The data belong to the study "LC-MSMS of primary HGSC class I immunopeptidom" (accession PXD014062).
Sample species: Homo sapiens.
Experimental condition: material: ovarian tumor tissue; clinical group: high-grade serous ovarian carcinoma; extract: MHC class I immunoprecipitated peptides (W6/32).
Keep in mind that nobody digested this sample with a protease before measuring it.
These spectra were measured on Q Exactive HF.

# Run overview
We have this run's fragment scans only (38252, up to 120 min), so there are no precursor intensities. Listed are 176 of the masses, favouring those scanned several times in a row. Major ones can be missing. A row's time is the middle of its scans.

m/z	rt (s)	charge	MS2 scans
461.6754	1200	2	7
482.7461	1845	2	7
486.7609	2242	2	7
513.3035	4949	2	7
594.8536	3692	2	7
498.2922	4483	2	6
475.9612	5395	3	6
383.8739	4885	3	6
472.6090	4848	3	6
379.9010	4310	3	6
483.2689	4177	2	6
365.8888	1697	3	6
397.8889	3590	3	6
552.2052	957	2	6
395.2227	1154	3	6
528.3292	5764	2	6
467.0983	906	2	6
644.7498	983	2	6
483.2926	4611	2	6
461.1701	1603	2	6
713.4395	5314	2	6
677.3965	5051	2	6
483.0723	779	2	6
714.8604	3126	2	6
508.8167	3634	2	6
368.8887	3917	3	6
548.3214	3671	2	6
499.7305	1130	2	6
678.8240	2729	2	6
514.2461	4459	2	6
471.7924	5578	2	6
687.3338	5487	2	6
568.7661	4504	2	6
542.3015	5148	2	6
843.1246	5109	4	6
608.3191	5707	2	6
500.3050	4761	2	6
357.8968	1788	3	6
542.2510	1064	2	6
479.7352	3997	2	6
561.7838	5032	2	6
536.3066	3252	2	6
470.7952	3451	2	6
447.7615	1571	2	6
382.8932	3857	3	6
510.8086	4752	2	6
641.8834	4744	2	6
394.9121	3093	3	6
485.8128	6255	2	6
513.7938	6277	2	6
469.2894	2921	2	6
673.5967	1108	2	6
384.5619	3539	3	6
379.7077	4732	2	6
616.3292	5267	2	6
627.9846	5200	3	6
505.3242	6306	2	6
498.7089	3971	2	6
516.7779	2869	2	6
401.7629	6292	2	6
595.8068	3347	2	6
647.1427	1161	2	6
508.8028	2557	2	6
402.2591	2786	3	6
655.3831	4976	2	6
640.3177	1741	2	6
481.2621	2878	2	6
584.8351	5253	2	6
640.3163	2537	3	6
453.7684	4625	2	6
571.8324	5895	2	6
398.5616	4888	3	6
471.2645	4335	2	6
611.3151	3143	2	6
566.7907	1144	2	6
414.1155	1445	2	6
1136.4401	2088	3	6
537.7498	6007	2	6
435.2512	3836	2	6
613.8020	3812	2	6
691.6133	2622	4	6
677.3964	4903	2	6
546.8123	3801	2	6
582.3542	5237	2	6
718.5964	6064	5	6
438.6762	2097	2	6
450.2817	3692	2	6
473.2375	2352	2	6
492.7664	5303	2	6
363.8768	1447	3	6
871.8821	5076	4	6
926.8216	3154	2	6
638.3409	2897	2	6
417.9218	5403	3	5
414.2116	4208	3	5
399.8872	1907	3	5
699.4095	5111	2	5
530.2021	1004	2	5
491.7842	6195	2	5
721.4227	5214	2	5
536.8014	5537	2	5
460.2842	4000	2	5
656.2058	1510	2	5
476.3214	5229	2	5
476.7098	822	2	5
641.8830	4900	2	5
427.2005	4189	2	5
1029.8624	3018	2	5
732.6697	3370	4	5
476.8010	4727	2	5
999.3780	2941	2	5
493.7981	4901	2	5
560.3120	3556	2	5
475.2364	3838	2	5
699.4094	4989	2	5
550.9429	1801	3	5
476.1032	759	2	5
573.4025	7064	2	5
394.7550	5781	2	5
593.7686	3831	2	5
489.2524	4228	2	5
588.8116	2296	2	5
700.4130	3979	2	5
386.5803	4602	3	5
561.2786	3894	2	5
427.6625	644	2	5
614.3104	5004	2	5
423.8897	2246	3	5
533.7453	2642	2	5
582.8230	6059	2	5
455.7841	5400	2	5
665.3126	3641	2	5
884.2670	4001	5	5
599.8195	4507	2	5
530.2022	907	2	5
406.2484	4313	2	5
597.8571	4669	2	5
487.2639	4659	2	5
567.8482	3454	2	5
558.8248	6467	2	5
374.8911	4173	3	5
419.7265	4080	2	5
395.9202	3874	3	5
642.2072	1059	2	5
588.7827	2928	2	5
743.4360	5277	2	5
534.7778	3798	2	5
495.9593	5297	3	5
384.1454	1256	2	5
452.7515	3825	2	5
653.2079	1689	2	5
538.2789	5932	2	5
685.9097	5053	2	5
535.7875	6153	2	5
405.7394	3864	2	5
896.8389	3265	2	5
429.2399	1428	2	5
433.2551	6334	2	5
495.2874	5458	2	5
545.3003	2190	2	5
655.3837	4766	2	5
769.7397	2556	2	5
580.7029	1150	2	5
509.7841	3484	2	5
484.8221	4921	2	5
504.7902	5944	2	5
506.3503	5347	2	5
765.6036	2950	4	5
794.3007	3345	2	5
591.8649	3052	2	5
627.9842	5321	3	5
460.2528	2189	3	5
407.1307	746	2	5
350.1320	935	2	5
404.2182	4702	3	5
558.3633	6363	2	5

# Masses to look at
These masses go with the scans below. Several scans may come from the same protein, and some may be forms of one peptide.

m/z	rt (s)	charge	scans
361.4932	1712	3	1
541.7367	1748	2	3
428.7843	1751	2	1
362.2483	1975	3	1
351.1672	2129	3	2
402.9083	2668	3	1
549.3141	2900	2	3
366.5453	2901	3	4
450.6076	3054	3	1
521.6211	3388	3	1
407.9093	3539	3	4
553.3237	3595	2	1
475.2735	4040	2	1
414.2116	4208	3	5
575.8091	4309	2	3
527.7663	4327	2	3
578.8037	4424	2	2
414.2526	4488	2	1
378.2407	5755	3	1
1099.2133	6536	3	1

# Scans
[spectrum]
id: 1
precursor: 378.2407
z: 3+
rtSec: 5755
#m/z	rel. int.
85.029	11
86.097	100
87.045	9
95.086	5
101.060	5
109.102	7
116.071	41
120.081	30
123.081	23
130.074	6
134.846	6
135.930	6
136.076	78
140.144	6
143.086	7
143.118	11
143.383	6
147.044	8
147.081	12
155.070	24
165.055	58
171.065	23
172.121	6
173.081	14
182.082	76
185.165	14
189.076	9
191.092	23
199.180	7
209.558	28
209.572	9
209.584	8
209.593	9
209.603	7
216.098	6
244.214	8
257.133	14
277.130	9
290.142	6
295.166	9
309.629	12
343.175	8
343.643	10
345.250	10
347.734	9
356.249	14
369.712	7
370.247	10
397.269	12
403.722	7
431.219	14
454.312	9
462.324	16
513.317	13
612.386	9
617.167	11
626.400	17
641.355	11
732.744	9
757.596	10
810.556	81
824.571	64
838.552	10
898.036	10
Putative peptide: DRLKLLVLY
Estimated confidence: high
Ion assignments: 86.10 [imm. L/I], 136.08 [imm. Y], 182.08 [y1], 295.17 [y2], 370.25 [b6^2], 513.32 [b4], 626.40 [b5], 810.56 [a7], 838.55 [b7]

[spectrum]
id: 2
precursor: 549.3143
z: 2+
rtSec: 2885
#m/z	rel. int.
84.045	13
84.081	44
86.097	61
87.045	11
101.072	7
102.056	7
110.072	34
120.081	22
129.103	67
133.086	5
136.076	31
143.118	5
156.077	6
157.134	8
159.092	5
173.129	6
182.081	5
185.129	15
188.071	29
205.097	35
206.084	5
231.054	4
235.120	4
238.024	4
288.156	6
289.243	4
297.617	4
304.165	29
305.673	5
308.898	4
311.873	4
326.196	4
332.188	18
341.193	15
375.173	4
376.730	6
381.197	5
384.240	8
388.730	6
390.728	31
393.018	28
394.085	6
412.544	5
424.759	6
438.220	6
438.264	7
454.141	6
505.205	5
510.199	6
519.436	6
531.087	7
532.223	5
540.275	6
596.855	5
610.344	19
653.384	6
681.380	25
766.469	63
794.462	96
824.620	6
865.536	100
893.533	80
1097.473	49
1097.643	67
Putative peptide: SRHTKAIVW
Estimated confidence: very high
Ion assignments: 84.08 [imm. K-17], 86.10 [imm. L/I], 110.07 [imm. H], 159.09 [imm. W], 205.10 [y1], 304.17 [y2], 305.67 [b5^2], 332.19 [b6-18^2], 341.19 [b6^2], 381.20 [b3], 388.73 [b7-18^2], 438.26 [b8-18^2], 610.34 [b5], 653.38 [a6], 681.38 [b6], 766.47 [a7], 794.46 [b7], 865.54 [a8], 893.53 [b8]

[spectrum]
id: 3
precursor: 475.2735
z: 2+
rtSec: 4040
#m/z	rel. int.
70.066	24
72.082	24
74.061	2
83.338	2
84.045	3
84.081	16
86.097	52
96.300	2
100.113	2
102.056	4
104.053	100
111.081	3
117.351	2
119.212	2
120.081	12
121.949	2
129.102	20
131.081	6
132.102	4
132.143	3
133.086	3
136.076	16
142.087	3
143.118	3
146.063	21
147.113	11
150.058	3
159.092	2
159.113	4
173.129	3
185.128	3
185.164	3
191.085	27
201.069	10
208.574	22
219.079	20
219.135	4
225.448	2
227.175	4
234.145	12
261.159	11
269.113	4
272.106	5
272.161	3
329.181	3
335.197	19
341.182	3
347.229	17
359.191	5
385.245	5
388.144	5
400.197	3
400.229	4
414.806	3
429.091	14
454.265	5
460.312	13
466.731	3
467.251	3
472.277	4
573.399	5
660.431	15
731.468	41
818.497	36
Putative peptide: MSASILLSK
Estimated confidence: very high
Ion assignments: 84.08 [imm. K-17], 86.10 [imm. L/I], 104.05 [imm. M], 129.10 [y1-18], 147.11 [y1], 191.09 [a2], 201.07 [b2-18], 219.08 [b2], 227.18 [internal IL], 234.15 [y2], 272.11 [b3-18], 272.16 [internal ASI], 347.23 [y3], 359.19 [internal SASI], 385.25 [internal ASIL], 460.31 [y4], 573.40 [y5], 660.43 [y6], 731.47 [y7], 818.50 [y8]

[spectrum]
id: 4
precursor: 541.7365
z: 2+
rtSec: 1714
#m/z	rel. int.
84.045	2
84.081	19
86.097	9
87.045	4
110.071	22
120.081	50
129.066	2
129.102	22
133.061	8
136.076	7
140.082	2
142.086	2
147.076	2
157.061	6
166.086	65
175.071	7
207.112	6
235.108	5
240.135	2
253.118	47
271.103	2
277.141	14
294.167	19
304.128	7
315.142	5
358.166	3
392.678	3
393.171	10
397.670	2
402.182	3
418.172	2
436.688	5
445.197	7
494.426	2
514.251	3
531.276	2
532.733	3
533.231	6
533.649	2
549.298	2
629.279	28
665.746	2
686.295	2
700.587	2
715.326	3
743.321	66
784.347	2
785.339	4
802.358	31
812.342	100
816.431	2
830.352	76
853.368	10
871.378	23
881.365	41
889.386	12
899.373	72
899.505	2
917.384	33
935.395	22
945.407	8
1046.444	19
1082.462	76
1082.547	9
Putative peptide: HRYGDGGSSF
Estimated confidence: very high
Ion assignments: 110.07 [imm. H], 120.08 [imm. F], 136.08 [imm. Y], 147.08 [internal SS-28], 157.06 [internal SS-18], 166.09 [y1], 175.07 [internal SS], 235.11 [y2-18], 253.12 [y2], 277.14 [b2-17], 294.17 [b2], 315.14 [b5^2], 514.25 [b4], 532.73 [prec-18^2], 629.28 [b5], 686.30 [b6], 715.33 [a7], 743.32 [b7], 802.36 [a8], 812.34 [b8-18], 830.35 [b8], 889.39 [a9], 899.37 [b9-18], 917.38 [b9], 945.41 [y9], 1082.46 [prec]

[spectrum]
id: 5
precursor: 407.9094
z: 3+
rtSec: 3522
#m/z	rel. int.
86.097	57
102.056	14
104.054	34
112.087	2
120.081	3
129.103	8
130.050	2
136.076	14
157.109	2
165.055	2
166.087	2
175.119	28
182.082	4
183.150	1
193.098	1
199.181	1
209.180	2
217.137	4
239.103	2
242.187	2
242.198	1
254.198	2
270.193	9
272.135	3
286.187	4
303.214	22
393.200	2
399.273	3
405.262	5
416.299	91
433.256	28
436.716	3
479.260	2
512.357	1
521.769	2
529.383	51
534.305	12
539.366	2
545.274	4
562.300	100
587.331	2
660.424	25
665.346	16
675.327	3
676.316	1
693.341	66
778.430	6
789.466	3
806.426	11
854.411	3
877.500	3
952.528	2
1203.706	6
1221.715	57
Putative peptide: RLYEMILKR
Estimated confidence: very high
Ion assignments: 86.10 [imm. L/I], 102.06 [imm. E], 104.05 [imm. M], 112.09 [imm. R-17], 136.08 [imm. Y], 157.11 [y1-18], 175.12 [y1], 242.19 [internal LK], 242.20 [a2], 270.19 [b2], 286.19 [y2-17], 303.21 [y2], 399.27 [y3-17], 405.26 [a3], 416.30 [y3], 433.26 [b3], 512.36 [y4-17], 529.38 [y4], 534.31 [a4], 545.27 [b4-17], 562.30 [b4], 660.42 [y5], 665.35 [a5], 675.33 [b5-18], 676.32 [b5-17], 693.34 [b5], 778.43 [a6], 789.47 [y6], 806.43 [b6], 952.53 [y7], 1221.72 [prec]

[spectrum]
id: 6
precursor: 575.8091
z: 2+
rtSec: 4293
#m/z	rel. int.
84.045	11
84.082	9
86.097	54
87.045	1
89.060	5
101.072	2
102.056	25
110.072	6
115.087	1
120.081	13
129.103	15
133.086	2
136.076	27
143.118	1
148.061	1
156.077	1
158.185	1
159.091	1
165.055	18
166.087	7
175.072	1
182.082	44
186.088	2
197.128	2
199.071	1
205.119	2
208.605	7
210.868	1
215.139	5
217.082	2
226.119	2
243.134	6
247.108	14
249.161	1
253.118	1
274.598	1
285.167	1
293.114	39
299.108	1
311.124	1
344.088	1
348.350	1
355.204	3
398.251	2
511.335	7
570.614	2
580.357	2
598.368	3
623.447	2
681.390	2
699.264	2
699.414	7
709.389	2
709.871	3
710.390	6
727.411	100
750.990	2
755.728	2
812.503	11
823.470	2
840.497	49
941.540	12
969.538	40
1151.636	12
Putative peptide: QRLISEIEY
Estimated confidence: very high
Ion assignments: 84.05 [imm. E-18], 86.10 [imm. L/I], 101.07 [a1], 102.06 [imm. E], 136.08 [imm. Y], 182.08 [y1], 199.07 [internal SE-18], 215.14 [internal EI-28], 217.08 [internal SE], 243.13 [internal EI], 285.17 [b2], 293.11 [y2-18], 311.12 [y2], 355.20 [b6-18^2], 398.25 [b3], 511.34 [b4], 580.36 [b5-18], 598.37 [b5], 699.41 [a6], 710.39 [b6-17], 727.41 [b6], 812.50 [a7], 823.47 [b7-17], 840.50 [b7], 941.54 [a8], 969.54 [b8]

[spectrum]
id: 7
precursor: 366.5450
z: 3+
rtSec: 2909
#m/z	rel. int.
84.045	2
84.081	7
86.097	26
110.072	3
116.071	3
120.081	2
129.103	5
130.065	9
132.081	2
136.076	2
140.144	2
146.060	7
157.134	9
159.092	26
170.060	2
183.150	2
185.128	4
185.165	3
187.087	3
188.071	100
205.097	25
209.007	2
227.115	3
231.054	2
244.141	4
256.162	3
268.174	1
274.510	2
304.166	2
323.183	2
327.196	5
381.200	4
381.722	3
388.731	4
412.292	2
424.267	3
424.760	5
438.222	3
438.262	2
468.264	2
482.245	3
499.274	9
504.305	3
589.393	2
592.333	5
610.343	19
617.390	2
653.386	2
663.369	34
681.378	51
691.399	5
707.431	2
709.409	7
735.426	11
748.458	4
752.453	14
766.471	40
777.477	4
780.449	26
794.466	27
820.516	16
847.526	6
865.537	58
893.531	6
The same neutral mass as scan 2, at another charge and at about the same time. Recurring here: scan 2's b3, b5, b6, b7, b8, y1 and y2.
Putative peptide: SRHTKAIVW
Estimated confidence: very high
Ion assignments: 84.08 [imm. K-17], 86.10 [imm. L/I], 110.07 [imm. H], 159.09 [imm. W], 187.09 [y1-18], 205.10 [y1], 227.12 [b2-17], 244.14 [b2], 304.17 [y2], 381.20 [b3], 388.73 [b7-18^2], 412.29 [internal KAIV], 438.26 [b8-18^2], 482.25 [b4], 592.33 [b5-18], 610.34 [b5], 653.39 [a6], 663.37 [b6-18], 681.38 [b6], 766.47 [a7], 794.47 [b7], 865.54 [a8], 893.53 [b8]

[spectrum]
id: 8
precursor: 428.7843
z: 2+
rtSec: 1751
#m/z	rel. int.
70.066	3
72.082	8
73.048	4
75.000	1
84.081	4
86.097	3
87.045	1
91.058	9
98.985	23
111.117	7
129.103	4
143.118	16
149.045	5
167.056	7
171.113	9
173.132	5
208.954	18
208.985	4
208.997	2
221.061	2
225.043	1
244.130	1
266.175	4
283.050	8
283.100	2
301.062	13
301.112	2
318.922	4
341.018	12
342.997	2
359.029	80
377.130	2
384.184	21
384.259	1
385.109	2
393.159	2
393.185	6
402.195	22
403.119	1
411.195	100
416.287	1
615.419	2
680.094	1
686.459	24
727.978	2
Putative peptide: AVAAKLGVK
Estimated confidence: high
Ion assignments: 72.08 [imm. V], 84.08 [imm. K-17], 86.10 [imm. L/I], 129.10 [y1-18], 143.12 [a2], 171.11 [b2], 416.29 [y4], 615.42 [y6], 686.46 [y7]

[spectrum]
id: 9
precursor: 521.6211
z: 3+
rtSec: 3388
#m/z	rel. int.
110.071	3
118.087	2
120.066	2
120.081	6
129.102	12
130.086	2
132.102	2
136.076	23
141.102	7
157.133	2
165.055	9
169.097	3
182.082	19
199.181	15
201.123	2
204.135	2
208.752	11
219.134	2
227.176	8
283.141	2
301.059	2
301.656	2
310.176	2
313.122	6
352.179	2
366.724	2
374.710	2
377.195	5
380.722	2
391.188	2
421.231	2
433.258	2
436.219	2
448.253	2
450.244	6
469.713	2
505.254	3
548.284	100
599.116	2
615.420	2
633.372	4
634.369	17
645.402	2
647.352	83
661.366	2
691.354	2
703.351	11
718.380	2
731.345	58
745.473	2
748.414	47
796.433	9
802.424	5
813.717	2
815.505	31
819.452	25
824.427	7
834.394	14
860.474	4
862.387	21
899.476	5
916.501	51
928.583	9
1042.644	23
Putative peptide: RLYDVPANSMRLK
Estimated confidence: very high
Ion assignments: 129.10 [y1-18], 130.09 [y1-17], 136.08 [imm. Y], 141.10 [internal PA-28], 169.10 [internal PA], 283.14 [internal PAN], 374.71 [y6^2], 433.26 [b3], 450.24 [y8-17^2], 548.28 [b4], 634.37 [y5], 647.35 [b5], 748.41 [y6], 802.42 [y7-17], 819.45 [y7], 899.48 [y8-17], 916.50 [y8]

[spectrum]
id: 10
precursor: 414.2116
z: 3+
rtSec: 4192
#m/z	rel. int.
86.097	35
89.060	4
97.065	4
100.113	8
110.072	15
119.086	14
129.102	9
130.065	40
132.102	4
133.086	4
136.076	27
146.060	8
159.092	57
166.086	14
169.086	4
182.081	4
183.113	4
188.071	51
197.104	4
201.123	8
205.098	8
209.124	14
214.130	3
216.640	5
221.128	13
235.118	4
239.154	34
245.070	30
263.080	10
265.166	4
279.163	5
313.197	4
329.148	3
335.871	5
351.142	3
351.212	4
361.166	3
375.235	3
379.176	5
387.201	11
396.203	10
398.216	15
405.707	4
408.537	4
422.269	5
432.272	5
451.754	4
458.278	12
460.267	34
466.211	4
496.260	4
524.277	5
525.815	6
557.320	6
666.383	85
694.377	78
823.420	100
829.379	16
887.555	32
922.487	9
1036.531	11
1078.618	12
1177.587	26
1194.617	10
Putative peptide: GRVFPHEVNW
Estimated confidence: very high
Ion assignments: 110.07 [imm. H], 159.09 [imm. W], 197.10 [b2-17], 205.10 [y1], 214.13 [b2], 279.16 [b5^2], 313.20 [b3], 408.54 [prec-17^3], 432.27 [a4], 460.27 [b4], 557.32 [b5], 666.38 [a6], 694.38 [b6], 823.42 [b7], 922.49 [b8], 1036.53 [b9]

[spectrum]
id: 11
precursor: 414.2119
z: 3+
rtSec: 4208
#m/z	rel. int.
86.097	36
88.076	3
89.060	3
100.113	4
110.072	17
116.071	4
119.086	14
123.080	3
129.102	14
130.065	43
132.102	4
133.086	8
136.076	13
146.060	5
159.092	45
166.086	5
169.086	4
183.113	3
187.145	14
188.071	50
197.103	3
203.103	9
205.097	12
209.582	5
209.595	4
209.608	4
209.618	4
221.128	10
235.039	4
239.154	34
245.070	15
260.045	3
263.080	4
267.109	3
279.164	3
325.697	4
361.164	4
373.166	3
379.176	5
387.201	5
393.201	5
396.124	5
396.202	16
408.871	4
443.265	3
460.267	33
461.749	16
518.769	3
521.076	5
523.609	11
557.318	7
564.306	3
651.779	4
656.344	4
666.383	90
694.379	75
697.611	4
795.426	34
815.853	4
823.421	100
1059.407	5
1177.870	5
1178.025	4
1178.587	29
The same precursor as scan 10 and at about the same time. Recurring here: that scan's b4, b5, b5^2, b6, b7 and y1.
Putative peptide: GRVFPHEVNW
Estimated confidence: very high
Ion assignments: 110.07 [imm. H], 159.09 [imm. W], 197.10 [b2-17], 205.10 [y1], 279.16 [b5^2], 460.27 [b4], 461.75 [b8^2], 518.77 [b9^2], 557.32 [b5], 666.38 [a6], 694.38 [b6], 795.43 [a7], 823.42 [b7]

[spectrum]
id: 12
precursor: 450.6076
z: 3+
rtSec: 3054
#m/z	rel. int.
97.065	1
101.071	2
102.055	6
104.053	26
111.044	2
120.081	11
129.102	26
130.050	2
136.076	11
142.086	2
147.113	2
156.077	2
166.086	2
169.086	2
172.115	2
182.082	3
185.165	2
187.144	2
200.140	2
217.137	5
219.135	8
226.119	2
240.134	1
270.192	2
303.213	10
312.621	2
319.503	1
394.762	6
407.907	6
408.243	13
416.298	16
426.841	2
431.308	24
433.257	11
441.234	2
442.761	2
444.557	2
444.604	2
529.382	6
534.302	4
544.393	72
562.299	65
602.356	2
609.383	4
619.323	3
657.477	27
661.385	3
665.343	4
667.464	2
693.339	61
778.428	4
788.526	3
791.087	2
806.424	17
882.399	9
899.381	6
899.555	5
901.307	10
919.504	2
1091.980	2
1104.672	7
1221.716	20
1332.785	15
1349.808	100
Relative to scan 5, the neutral mass is about 128.09 Da heavier. Shared peaks include that scan's b2, b3, b4, b5 and b6. Shifted by that mass: that scan's y1 to 303.21 (y2 here), y2 to 431.31 (y3 here), y3 to 544.39 (y4 here), y4 to 657.48 (y5 here).
Putative peptide: RLYEMILKRK
Estimated confidence: very high
Ion assignments: 102.06 [imm. E], 104.05 [imm. M], 129.10 [y1-18], 136.08 [imm. Y], 147.11 [y1], 270.19 [b2], 303.21 [y2], 394.76 [y6^2], 431.31 [y3], 433.26 [b3], 444.60 [prec-18^3], 534.30 [a4], 544.39 [y4], 562.30 [b4], 602.36 [b9^2], 657.48 [y5], 665.34 [a5], 693.34 [b5], 778.43 [a6], 806.42 [b6], 899.56 [y7-18], 919.50 [b7], 1349.81 [prec]

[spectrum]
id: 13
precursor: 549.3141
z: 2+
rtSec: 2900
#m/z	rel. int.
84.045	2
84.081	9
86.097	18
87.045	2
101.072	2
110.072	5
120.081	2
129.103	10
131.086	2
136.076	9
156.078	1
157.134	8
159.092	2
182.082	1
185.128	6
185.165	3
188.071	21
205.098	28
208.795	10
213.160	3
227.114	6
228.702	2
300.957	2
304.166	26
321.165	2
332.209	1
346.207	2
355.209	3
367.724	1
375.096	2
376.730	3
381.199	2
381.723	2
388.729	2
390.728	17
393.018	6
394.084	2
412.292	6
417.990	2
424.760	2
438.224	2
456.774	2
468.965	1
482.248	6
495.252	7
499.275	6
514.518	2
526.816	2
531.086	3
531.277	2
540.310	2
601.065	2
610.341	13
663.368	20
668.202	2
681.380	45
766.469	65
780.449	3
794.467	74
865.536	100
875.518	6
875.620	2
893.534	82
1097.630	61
The same precursor as scan 2 and at about the same time. The peaks in common include that scan's b3, b5, b6, b7, b8, y1 and y2.
Putative peptide: SRHTKAIVW
Estimated confidence: very high
Ion assignments: 84.08 [imm. K-17], 86.10 [imm. L/I], 110.07 [imm. H], 157.13 [internal AI-28], 159.09 [imm. W], 185.13 [internal AI], 185.17 [internal IV-28], 205.10 [y1], 213.16 [internal IV], 227.11 [b2-17], 304.17 [y2], 381.20 [b3], 388.73 [b7-18^2], 412.29 [internal KAIV], 482.25 [b4], 540.31 [prec-18^2], 610.34 [b5], 663.37 [b6-18], 681.38 [b6], 766.47 [a7], 794.47 [b7], 865.54 [a8], 875.52 [b8-18], 893.53 [b8], 1097.63 [prec]

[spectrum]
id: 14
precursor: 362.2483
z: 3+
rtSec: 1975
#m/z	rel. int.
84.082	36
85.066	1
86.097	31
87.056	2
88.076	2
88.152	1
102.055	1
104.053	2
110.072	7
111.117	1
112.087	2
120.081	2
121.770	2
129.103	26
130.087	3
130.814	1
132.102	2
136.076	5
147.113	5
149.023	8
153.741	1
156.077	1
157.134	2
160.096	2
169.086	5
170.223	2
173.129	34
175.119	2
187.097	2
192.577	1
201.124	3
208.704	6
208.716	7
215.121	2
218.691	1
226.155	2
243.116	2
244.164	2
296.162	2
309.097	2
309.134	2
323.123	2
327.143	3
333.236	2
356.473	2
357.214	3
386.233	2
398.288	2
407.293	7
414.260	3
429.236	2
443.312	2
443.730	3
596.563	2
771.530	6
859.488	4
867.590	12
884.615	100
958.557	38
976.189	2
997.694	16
Putative peptide: SLLRRKLAK
Estimated confidence: low
Alternatives: SIAKIIRRK - low
Ion assignments, assuming the first: 84.08 [imm. K-17], 86.10 [imm. L/I], 112.09 [imm. R-17], 129.10 [y1-18], 130.09 [y1-17], 147.11 [y1], 173.13 [a2], 201.12 [b2], 333.24 [y8^3], 398.29 [internal RKL], 771.53 [y6], 867.59 [b7], 884.62 [y7], 997.69 [y8]

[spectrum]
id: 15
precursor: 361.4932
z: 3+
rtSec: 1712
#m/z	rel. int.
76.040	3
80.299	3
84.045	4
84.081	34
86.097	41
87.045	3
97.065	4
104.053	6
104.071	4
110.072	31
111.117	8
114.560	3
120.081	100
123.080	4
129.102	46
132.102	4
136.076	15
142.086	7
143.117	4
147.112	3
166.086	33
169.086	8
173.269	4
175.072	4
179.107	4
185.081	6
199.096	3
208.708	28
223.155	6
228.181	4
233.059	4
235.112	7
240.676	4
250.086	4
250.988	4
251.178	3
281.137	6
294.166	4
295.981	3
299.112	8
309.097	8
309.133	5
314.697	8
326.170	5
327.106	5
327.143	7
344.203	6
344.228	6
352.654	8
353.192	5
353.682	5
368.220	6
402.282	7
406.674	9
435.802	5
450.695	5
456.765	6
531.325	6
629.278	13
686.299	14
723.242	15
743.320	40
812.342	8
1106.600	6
Same neutral mass as scan 4, at another charge and at about the same time. Recurring here: scan 4's b2, b5, b6, b7 and y1.
Putative peptide: HRYGDGGSSF
Estimated confidence: very high
Ion assignments: 110.07 [imm. H], 120.08 [imm. F], 136.08 [imm. Y], 166.09 [y1], 294.17 [b2], 406.67 [b8-18^2], 629.28 [b5], 686.30 [b6], 743.32 [b7], 812.34 [b8-18]

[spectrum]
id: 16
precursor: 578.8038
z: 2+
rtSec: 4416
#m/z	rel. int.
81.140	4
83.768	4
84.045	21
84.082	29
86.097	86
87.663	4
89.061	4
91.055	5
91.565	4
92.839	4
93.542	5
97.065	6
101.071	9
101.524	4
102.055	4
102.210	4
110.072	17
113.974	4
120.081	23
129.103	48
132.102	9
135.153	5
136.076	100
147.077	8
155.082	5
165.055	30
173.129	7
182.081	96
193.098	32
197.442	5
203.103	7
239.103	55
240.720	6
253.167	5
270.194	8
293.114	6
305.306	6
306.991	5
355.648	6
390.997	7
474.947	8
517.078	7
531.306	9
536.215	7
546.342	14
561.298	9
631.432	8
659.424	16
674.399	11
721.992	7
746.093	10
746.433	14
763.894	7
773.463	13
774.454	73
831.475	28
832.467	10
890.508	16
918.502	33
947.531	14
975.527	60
Putative peptide: IRYILDGSGY
Estimated confidence: very high
Ion assignments: 86.10 [imm. L/I], 136.08 [imm. Y], 182.08 [y1], 239.10 [y2], 253.17 [b2-17], 270.19 [b2], 546.34 [b4], 631.43 [a5], 659.42 [b5], 774.45 [b6], 831.48 [b7], 890.51 [a8], 918.50 [b8], 947.53 [a9], 975.53 [b9]

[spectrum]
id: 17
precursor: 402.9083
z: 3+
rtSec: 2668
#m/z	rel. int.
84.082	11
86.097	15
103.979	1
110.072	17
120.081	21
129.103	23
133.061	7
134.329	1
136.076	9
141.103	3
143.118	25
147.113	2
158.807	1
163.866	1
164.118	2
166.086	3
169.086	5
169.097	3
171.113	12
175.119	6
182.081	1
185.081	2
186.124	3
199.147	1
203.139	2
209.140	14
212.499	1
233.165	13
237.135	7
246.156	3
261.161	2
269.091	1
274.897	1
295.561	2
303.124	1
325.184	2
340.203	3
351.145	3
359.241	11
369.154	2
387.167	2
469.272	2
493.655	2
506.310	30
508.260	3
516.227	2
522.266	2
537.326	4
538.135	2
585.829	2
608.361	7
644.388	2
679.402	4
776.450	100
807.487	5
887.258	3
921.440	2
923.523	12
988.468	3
Putative peptide: AVLFPAAHRPK
Estimated confidence: very high
Ion assignments: 84.08 [imm. K-17], 86.10 [imm. L/I], 110.07 [imm. H], 120.08 [imm. F], 129.10 [y1-18], 141.10 [internal PA-28], 143.12 [a2], 147.11 [y1], 169.10 [internal PA], 171.11 [b2], 233.17 [internal LF-28], 261.16 [internal LF], 340.20 [y6^2], 537.33 [y4], 608.36 [y5], 679.40 [y6], 776.45 [y7], 923.52 [y8]

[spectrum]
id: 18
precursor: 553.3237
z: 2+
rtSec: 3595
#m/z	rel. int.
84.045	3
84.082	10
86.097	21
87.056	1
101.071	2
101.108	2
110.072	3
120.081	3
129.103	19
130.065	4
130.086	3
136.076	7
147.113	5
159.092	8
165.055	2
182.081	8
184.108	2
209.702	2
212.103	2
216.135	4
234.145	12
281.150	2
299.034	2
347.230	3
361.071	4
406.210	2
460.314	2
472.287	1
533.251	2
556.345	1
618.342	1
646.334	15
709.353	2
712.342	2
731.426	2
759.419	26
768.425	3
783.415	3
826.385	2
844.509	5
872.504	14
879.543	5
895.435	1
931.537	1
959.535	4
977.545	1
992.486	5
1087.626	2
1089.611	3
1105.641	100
Relative to scan 3, the neutral mass is about 156.10 Da heavier. Recurring here: scan 3's y1, y2, y3 and y4.
Putative peptide: RMSASILLSK
Estimated confidence: very high
Ion assignments: 84.08 [imm. K-17], 86.10 [imm. L/I], 101.11 [imm. K], 129.10 [y1-18], 130.09 [y1-17], 147.11 [y1], 216.14 [y2-18], 234.15 [y2], 347.23 [y3], 460.31 [y4], 533.25 [b5], 618.34 [a6], 646.33 [b6], 731.43 [a7], 759.42 [b7], 844.51 [a8], 872.50 [b8], 931.54 [y9-18], 959.54 [b9], 1105.64 [prec]

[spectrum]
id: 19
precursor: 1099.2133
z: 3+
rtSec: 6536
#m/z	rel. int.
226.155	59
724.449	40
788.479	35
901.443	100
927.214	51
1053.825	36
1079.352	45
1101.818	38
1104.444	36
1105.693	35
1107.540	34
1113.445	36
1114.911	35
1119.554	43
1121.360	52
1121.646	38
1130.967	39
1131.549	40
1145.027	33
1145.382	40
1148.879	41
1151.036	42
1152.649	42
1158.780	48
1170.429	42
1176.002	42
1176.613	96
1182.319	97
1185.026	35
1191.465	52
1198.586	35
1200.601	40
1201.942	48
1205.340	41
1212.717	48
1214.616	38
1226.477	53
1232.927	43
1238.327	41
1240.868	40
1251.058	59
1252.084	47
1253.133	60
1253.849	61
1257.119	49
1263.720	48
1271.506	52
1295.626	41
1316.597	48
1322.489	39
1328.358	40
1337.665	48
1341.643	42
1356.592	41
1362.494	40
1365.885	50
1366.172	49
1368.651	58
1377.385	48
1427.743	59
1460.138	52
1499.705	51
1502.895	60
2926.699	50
Putative peptide: none found

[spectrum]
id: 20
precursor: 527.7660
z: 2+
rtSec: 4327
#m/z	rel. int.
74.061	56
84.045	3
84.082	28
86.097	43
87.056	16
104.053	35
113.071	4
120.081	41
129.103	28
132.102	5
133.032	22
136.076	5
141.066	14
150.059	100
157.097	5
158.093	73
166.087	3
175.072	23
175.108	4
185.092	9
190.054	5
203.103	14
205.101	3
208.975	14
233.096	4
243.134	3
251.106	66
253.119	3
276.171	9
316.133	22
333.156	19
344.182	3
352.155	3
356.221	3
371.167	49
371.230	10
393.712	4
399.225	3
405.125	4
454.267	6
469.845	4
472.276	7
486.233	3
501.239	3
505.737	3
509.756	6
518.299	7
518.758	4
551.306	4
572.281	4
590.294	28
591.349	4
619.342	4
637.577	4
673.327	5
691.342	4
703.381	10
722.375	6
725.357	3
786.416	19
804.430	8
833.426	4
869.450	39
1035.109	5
Putative peptide: NAFKEITTM
Estimated confidence: very high
Ion assignments: 74.06 [imm. T], 84.05 [imm. E-18], 84.08 [imm. K-17], 86.10 [imm. L/I], 87.06 [a1], 104.05 [imm. M], 120.08 [imm. F], 150.06 [y1], 158.09 [a2], 175.11 [internal TT-28], 185.09 [internal TT-18], 203.10 [internal TT], 233.10 [y2-18], 243.13 [internal EI], 251.11 [y2], 276.17 [internal FK], 316.13 [b3-17], 333.16 [b3], 344.18 [internal EIT], 352.16 [y3], 371.23 [internal KEI], 393.71 [b7-18^2], 472.28 [internal KEIT], 518.30 [internal FKEI], 518.76 [prec-18^2], 572.28 [b5-18], 590.29 [b5], 703.38 [b6], 722.38 [y6], 786.42 [b7-18], 804.43 [b7], 869.45 [y7]

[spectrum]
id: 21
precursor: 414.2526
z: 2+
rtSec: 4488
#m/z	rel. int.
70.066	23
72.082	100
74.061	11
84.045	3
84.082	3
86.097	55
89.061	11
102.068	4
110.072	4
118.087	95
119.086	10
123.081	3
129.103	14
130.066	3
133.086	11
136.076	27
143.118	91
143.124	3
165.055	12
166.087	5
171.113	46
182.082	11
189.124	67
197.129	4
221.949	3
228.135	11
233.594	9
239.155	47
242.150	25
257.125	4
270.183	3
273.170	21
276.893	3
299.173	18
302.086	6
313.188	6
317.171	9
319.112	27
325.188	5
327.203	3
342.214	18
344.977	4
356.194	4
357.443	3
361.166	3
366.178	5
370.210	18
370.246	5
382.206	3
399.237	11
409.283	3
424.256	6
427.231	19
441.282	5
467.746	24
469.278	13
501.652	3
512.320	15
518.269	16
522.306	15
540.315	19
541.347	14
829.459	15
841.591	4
Putative peptide: GLAAGGIVAV
Estimated confidence: very high
Ion assignments: 72.08 [imm. V], 86.10 [imm. L/I], 118.09 [y1], 143.12 [a2], 171.11 [b2], 189.12 [y2], 228.14 [internal GGI], 242.15 [b3], 257.13 [internal AAGG], 270.18 [y3-18], 299.17 [internal AGGI], 313.19 [b4], 327.20 [internal GGIV], 342.21 [a5], 370.21 [b5], 399.24 [a6], 427.23 [b6], 512.32 [a7], 522.31 [b7-18], 540.32 [b7]

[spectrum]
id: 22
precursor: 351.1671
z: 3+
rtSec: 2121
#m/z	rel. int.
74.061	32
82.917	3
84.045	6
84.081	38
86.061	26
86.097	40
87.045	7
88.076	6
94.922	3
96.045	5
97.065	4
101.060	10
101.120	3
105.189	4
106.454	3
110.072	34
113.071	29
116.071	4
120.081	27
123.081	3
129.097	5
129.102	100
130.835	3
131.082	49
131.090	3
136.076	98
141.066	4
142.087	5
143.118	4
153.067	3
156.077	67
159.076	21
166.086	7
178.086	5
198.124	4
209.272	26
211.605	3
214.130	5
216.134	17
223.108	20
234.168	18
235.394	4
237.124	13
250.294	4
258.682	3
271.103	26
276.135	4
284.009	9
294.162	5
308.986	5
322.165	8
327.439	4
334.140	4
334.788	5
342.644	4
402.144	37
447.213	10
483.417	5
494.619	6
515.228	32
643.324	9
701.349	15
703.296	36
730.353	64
Putative peptide: GTYSKIMDH
Estimated confidence: very high
Ion assignments: 74.06 [imm. T], 84.08 [imm. K-17], 86.10 [imm. L/I], 110.07 [imm. H], 131.08 [a2], 136.08 [imm. Y], 141.07 [b2-18], 156.08 [y1], 159.08 [b2], 198.12 [internal SK-18], 216.13 [internal SK], 271.10 [y2], 322.17 [y5^2], 402.14 [y3], 447.21 [y7^2], 515.23 [y4], 643.32 [y5], 730.35 [y6]

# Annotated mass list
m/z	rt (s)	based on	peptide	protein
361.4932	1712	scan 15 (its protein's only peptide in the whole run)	HRYGDGGSSF	HNRNPH2 (rests on one peptide)
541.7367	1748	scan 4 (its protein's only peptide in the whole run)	HRYGDGGSSF	HNRNPH2 (rests on one peptide)
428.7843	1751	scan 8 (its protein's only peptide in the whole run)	AVAAKLGVK	SCGB1D2 (rests on one peptide)
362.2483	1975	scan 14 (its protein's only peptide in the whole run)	SLLRRKLAK (uncertain)	GPR179, if the peptide is right (rests on one peptide)
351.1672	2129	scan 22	GTYSKIMDH	ROCK2
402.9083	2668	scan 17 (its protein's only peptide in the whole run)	AVLFPAAHRPK	FAM180A (rests on one peptide)
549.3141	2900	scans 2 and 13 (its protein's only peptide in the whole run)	SRHTKAIVW	ACLY (rests on one peptide)
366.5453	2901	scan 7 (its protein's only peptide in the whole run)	SRHTKAIVW	ACLY (rests on one peptide)
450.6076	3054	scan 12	RLYEMILKRK	ARL4D
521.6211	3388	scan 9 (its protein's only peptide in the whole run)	RLYDVPANSMRLK	BUB3 (rests on one peptide)
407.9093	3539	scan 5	RLYEMILKR	ARL4D
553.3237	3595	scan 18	RMSASILLSK	UNC45A
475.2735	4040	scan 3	MSASILLSK	UNC45A
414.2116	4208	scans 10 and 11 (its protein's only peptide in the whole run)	GRVFPHEVNW	GTF3C1 (rests on one peptide)
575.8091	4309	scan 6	QRLISEIEY	PALLD
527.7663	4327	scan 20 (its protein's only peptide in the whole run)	NAFKEITTM	GTF2B (rests on one peptide)
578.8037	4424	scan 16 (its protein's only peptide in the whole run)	IRYILDGSGY	ADI1 (rests on one peptide)
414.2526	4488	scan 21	GLAAGGIVAV	MRTFB
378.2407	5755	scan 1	DRLKLLVLY	UNC45A
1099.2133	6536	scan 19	no label	-

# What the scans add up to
- Scans 1, 3 and 18: 3 peptides of Protein unc-45 homolog A (UNC45A, Q9H3U1). These scans cover residues 368-377 and 818-826 of its 944 residues.
- Scans 5 and 12: 2 peptides of ADP-ribosylation factor-like protein 4D (ARL4D, P49703). These scans cover residues 182-191 of its 201 residues.